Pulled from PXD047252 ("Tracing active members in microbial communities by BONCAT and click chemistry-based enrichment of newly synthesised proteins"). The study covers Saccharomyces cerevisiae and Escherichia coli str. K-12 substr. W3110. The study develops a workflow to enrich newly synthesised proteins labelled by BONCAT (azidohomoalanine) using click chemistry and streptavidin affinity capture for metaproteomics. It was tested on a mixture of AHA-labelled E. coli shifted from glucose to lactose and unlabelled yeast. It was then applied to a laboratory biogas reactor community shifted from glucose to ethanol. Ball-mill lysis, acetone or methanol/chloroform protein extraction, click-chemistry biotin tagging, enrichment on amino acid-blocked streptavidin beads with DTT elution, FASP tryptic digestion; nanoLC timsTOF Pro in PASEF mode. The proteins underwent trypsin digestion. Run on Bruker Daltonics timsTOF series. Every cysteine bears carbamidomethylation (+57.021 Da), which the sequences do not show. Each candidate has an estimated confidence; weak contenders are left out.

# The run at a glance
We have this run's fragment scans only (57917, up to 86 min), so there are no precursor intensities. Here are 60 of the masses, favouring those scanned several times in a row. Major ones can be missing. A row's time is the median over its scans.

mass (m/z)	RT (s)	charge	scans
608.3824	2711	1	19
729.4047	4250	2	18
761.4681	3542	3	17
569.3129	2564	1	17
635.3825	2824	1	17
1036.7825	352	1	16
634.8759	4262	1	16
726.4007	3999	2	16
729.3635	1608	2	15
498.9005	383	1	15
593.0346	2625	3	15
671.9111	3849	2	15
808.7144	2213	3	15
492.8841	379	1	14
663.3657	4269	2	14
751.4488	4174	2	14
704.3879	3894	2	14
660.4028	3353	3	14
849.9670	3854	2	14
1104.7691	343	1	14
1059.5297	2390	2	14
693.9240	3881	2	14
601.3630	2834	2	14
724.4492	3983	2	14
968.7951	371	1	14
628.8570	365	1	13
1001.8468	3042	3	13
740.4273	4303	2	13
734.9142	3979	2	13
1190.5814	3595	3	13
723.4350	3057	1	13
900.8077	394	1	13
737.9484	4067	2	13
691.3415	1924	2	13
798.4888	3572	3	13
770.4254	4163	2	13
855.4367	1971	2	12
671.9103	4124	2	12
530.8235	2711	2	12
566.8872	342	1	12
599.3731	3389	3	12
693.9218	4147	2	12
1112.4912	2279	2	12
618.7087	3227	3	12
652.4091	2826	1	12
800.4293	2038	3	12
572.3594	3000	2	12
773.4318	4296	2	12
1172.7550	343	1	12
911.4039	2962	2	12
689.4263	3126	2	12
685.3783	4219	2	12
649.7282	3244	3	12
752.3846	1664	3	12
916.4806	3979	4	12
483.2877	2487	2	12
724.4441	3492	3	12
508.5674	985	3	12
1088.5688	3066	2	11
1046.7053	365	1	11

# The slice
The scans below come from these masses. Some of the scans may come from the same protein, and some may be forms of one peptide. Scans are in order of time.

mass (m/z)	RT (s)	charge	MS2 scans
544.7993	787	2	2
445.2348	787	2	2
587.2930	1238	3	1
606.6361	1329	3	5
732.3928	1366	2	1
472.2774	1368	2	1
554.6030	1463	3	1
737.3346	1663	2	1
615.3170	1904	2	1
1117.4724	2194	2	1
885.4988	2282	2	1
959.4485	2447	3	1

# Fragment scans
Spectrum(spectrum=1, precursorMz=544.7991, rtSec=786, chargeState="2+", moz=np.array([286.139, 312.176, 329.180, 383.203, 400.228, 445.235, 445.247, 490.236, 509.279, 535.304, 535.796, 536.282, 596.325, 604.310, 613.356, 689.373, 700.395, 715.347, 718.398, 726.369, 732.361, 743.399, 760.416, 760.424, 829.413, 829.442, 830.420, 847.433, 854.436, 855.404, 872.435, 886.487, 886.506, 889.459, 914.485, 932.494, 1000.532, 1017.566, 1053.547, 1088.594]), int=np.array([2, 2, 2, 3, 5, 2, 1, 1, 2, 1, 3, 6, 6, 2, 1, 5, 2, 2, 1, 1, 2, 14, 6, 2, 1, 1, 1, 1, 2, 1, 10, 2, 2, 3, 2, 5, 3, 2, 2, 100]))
Candidates: {"AKEFGRPQR": "firm"}
Interpreted peaks:
400.228  y3
613.356  y5
760.424  y6
889.459  y7
445.235  y7 2+
1017.566  y8
509.279  y8 2+
329.180  b3
689.373  b6
914.485  b8
383.203  y3-NH3
596.325  y5-NH3
743.399  y6-NH3
872.435  y7-NH3
1000.532  y8-NH3
886.487  a8
535.796  parent-H2O 2+
536.282  parent-NH3 2+
1088.594  parent

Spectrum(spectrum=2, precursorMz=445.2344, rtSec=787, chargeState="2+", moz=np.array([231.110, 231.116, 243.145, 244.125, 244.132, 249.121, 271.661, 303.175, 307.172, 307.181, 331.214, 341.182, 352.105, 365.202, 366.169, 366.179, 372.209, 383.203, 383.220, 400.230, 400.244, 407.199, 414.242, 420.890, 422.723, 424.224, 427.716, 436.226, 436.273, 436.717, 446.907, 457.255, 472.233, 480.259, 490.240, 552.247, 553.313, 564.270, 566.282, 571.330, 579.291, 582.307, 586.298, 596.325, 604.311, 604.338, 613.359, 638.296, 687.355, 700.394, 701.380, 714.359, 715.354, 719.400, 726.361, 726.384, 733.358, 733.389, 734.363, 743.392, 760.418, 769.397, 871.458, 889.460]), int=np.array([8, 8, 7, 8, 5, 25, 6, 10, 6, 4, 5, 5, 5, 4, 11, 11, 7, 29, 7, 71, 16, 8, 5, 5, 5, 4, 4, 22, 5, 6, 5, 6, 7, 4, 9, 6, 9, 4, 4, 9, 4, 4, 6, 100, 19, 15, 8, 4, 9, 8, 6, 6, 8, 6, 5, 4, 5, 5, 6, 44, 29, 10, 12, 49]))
Against scan 1, this peptide measures about 199.13 Da lighter. Recurring here: that scan's y3, y5 and y6. Shifted by that mass: that scan's b6 to 490.240 (b4 here), b8 to 715.354 (b6 here).
Candidates: {"EFGRPQR": "firm"}
Interpreted peaks:
303.175  y2
400.230  y3
613.359  y5
307.181  y5 2+
760.418  y6
490.240  b4
715.354  b6
383.203  y3-NH3
596.325  y5-NH3
743.392  y6-NH3
472.233  b4-H2O
249.121  a2
687.355  a6
436.226  parent-H2O 2+
436.717  parent-NH3 2+
889.460  parent

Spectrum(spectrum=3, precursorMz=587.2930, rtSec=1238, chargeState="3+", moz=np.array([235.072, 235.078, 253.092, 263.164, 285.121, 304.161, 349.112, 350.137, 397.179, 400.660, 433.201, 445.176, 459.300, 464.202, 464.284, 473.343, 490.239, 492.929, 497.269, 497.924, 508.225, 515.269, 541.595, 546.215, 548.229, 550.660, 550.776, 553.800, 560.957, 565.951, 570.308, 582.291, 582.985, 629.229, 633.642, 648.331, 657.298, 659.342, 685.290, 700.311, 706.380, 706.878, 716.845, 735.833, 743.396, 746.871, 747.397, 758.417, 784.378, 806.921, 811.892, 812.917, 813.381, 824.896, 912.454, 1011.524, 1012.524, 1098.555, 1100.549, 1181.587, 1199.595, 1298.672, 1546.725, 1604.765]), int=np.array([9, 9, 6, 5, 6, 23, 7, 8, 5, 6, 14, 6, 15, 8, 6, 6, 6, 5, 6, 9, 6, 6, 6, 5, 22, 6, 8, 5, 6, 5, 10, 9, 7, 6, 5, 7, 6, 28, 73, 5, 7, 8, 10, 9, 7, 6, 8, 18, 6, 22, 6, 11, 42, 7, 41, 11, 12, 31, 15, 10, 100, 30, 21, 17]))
Candidates: {"M[+15.9949]SNLVTSVVKHDEER": "firm"}
Interpreted peaks:
304.161  y2
433.201  y3
548.229  y4
685.290  y5
813.381  y6
912.454  y7
1011.524  y8
1098.555  y9
1199.595  y10
1298.672  y11
706.380  y12 2+
806.921  y14 2+
235.072  b2
349.112  b3
1181.587  y10-H2O
285.121  b3-CH4SO
445.176  b4-NH3
497.269  b5-CH4SO
784.378  b14-H2O 2+
253.092  int(HD)
706.878  y12 2+ iso1
1012.524  y8 iso1

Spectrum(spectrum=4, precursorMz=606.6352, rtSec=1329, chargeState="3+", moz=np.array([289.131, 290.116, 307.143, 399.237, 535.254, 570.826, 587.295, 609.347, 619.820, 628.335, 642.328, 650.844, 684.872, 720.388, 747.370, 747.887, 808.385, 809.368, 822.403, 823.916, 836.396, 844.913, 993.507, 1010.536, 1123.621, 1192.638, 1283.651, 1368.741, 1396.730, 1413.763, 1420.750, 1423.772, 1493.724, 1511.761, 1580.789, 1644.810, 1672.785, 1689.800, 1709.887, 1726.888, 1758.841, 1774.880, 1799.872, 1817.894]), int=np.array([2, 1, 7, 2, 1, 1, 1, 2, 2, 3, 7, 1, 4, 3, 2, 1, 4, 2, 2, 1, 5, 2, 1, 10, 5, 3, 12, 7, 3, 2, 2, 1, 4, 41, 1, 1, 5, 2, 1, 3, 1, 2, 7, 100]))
Candidates: {"RLEARPTADLCIDCK": "firm"}
Interpreted peaks:
307.143  y2
535.254  y4
399.237  b3
1010.536  b9
1123.621  b10
1283.651  b11
642.328  b11 2+
1396.730  b12
1511.761  b13
836.396  b14 2+
289.131  y2-H2O
290.116  y2-NH3
822.403  y14-H2O 2+
609.347  b5-NH3
993.507  b9-NH3
1368.741  a12
1817.894  parent

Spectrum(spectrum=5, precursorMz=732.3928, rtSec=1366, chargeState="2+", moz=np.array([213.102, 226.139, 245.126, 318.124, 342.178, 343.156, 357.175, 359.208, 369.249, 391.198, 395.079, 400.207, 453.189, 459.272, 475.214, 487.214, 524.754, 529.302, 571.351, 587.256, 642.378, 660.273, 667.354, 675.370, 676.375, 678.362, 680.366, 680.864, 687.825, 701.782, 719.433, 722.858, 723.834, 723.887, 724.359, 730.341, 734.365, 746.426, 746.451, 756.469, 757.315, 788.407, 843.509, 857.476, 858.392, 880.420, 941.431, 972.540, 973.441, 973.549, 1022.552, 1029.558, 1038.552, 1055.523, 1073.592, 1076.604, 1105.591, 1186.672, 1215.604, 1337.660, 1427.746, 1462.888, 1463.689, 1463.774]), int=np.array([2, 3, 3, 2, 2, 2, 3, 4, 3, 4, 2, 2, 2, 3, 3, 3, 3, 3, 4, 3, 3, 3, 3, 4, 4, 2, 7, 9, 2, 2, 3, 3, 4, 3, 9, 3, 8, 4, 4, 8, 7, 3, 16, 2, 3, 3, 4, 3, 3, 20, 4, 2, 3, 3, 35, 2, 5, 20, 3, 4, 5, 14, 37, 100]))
Candidates: {"NYITESGKIVPSR": "firm"}
Interpreted peaks:
359.208  y3
571.351  y5
756.469  y7
843.509  y8
972.540  y9
1073.592  y10
1186.672  y11
675.370  y12 2+
391.198  b3
1105.591  b10
245.126  y2-NH3
342.178  y3-NH3
475.214  b4-NH3
723.887  parent-NH3 2+
1463.774  parent

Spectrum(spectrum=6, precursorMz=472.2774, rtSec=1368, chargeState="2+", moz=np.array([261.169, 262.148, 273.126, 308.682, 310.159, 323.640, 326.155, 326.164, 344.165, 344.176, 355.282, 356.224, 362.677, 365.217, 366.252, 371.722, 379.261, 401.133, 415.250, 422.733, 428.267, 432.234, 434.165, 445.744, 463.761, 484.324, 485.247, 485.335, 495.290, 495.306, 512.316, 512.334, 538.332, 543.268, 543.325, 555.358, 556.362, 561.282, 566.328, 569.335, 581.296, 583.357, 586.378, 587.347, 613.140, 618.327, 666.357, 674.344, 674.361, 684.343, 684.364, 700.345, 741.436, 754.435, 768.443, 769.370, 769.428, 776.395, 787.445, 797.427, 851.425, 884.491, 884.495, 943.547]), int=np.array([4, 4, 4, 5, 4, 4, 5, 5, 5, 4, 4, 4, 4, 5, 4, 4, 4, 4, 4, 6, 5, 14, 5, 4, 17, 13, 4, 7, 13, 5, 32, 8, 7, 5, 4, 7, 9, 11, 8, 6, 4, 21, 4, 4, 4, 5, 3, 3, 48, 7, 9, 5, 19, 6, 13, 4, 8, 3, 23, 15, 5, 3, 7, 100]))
Candidates: {"RILEAWR": "firm"}
Interpreted peaks:
432.234  y3
561.282  y4
674.361  y5
787.445  y6
512.316  b4
583.357  b5
769.428  b6
344.176  y2-NH3
543.268  y4-H2O
366.252  b3-NH3
495.290  b4-NH3
566.328  b5-NH3
355.282  a3
484.324  a4
555.358  a5
741.436  a6
463.761  parent-NH3 2+
943.547  parent

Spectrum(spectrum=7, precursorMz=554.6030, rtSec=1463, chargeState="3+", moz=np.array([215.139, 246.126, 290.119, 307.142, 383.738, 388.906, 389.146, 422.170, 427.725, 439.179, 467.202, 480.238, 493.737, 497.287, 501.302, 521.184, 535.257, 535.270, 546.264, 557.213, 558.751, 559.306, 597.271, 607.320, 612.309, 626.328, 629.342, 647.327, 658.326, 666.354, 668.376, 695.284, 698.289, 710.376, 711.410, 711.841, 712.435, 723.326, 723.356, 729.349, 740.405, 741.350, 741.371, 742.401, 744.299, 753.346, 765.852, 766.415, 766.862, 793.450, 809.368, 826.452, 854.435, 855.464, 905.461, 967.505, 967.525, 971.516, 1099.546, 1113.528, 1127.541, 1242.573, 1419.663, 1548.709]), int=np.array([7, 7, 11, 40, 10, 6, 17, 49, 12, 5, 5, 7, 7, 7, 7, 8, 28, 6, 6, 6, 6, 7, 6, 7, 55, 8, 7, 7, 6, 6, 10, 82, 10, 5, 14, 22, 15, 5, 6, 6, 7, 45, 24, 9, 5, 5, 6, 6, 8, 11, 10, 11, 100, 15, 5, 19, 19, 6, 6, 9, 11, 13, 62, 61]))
Against scan 4, the neutral mass is about 156.10 Da lighter. Recurring here: that scan's y2 and y4. Shifted by that mass: that scan's b9 to 854.435 (b8 here), b10 to 967.525 (b9 here), b11 to 1127.541 (b10 here).
Candidates: {"LEARPTADLCIDCK": "firm"}
Interpreted peaks:
307.142  y2
422.170  y3
535.257  y4
695.284  y5
1419.663  y12
1548.709  y13
668.376  b6
854.435  b8
427.725  b8 2+
967.525  b9
1127.541  b10
290.119  y2-NH3
765.852  y13-H2O 2+
612.309  b11-NH3 2+
215.139  a2
389.146  int(DLC)

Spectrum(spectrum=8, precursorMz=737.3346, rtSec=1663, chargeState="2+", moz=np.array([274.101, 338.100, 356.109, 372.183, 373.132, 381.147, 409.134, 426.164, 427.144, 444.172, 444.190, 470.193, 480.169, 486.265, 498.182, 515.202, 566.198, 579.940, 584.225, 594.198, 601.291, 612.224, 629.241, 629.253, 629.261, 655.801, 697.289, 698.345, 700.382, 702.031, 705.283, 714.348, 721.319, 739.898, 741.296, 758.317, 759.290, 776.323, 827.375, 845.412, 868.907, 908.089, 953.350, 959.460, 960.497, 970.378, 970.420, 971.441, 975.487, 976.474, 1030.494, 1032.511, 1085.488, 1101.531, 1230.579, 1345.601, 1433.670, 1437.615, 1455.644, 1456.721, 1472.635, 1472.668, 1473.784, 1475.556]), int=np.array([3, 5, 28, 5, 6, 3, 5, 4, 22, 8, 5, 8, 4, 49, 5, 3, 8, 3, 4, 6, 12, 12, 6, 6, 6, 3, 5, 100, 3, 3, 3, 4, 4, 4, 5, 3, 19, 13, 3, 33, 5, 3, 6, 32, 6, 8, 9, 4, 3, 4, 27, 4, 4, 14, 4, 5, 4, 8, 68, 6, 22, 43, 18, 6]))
Candidates: {"QDEAANFPDPVDR": "firm"}
Interpreted peaks:
486.265  y4
601.291  y5
698.345  y6
845.412  y7
959.460  y8
1030.494  y9
1101.531  y10
1230.579  y11
1345.601  y12
373.132  b3
444.172  b4
515.202  b5
629.253  b6
776.323  b7
372.183  y3-NH3
356.109  b3-NH3
426.164  b4-H2O
427.144  b4-NH3
498.182  b5-NH3
612.224  b6-NH3
758.317  b7-H2O
759.290  b7-NH3
970.378  b9-H2O

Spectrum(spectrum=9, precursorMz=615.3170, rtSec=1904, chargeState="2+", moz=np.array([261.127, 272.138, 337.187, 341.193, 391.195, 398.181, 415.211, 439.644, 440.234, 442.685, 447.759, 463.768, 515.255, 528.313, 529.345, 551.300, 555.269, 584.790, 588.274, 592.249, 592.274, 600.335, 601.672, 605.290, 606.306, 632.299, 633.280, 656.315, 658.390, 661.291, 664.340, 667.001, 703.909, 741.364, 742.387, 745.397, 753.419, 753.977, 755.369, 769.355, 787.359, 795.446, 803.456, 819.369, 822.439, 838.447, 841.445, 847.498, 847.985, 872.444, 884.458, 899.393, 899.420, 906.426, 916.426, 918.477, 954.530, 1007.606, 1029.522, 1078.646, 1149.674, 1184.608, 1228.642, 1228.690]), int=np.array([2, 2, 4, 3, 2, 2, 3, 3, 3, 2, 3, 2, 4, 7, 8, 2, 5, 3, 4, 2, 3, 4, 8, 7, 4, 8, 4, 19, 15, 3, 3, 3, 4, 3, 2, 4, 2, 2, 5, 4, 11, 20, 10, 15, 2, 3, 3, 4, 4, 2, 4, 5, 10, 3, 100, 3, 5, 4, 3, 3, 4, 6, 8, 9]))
Candidates: {"SLLPYTDRHQ": "firm"}
Interpreted peaks:
440.234  y3
555.269  y4
656.315  y5
819.369  y6
916.426  y7
1029.522  y8
515.255  y8 2+
899.393  y7-NH3
606.306  parent-H2O 2+

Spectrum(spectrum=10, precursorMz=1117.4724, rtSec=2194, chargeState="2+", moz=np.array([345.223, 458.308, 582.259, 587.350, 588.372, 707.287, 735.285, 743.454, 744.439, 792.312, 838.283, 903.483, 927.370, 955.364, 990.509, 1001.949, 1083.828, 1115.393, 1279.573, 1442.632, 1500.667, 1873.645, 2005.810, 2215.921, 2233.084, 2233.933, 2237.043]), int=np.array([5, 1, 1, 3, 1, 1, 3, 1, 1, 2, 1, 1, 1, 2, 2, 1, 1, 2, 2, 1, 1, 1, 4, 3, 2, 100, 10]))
Candidates: {"VEDEDFGYCESCGVEIGIR": "firm"}
Interpreted peaks:
345.223  y3
458.308  y4
587.350  y5
743.454  y7
903.483  y8
990.509  y9
1279.573  y11
1442.632  y12
2005.810  y17
735.285  b6
792.312  b7
955.364  b8
1115.393  b9
707.287  a6
927.370  a8
2233.933  parent

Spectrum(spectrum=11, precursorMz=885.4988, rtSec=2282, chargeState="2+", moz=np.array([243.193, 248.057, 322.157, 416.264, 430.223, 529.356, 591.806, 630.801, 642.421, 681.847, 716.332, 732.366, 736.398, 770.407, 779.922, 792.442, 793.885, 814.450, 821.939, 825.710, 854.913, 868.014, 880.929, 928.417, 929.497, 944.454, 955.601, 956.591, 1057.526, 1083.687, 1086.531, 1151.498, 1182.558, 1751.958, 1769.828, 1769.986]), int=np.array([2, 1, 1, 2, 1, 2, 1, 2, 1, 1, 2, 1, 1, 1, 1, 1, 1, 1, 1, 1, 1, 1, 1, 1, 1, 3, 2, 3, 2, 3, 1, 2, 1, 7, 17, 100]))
Candidates: {"VAQEMQKEIALILQR": "good"}
Interpreted peaks:
416.264  y3
529.356  y4
642.421  y5
955.601  y8
1083.687  y9
944.454  b8
1057.526  b9

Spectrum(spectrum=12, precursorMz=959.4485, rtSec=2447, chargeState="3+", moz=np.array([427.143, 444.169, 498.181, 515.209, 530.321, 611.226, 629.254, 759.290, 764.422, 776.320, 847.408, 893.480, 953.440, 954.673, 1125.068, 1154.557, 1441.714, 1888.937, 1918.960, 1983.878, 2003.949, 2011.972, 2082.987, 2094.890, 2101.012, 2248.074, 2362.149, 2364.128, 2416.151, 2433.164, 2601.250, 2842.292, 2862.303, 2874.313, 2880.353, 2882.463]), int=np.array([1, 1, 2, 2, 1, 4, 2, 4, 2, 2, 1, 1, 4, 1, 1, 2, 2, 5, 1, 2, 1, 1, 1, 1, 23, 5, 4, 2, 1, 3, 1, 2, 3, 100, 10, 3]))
Against scan 8, this peptide measures about 1402.67 Da heavier. Recurring here: scan 8's b4, b5, b6 and b7. Moved by the same mass: scan 8's y4 to 1888.937 (y16 here), y5 to 2003.949 (y17 here), y6 to 2101.012 (y18 here), y7 to 2248.074 (y19 here), y8 to 2362.149 (y20 here).
Candidates: {"QDEAANFPDPVDRAAQEEEFSLELR": "good"}
Interpreted peaks:
530.321  y4
764.422  y6
893.480  y7
1888.937  y16
2003.949  y17
2101.012  y18
2248.074  y19
2362.149  y20
2433.164  y21
444.169  b4
515.209  b5
629.254  b6
776.320  b7
1983.878  b18
2082.987  y18-H2O
2416.151  y21-NH3
427.143  b4-NH3
498.181  b5-NH3
759.290  b7-NH3
2094.890  b19-H2O
953.440  parent-H2O 3+

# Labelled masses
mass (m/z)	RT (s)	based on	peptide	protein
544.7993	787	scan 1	AKEFGRPQR	rbfA
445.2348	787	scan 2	EFGRPQR	rbfA
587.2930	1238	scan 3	M[+15.9949]SNLVTSVVKHDEER	rbfA
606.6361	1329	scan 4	RLEARPTADLCIDCK	dksA
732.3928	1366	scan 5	NYITESGKIVPSR	rpsR
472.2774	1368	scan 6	RILEAWR	dksA
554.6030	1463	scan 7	LEARPTADLCIDCK	dksA
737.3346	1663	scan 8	QDEAANFPDPVDR	dksA
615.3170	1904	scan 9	SLLPYTDRHQ	rpsR
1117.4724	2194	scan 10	VEDEDFGYCESCGVEIGIR	dksA
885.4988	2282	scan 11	VAQEMQKEIALILQR	rbfA
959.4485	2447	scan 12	QDEAANFPDPVDRAAQEEEFSLELR	dksA

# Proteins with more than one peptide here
- Scans 1, 2, 3 and 11: 4 peptides of Ribosome-binding factor A (rbfA, P0A7G4). These scans cover residues 2-25 and 109-123 of its 133 residues.
- Scans 4, 6, 7, 8, 10 and 12: 6 peptides of RNA polymerase-binding transcription factor DksA (dksA, P0ABS3). These scans cover residues 42-48, 63-87 and 106-139 of its 151 residues.
- Scans 5 and 9: 2 peptides of Small ribosomal subunit protein bS18 (rpsR, P0A7T9). These scans cover residues 31-43 and 66-75 of its 75 residues.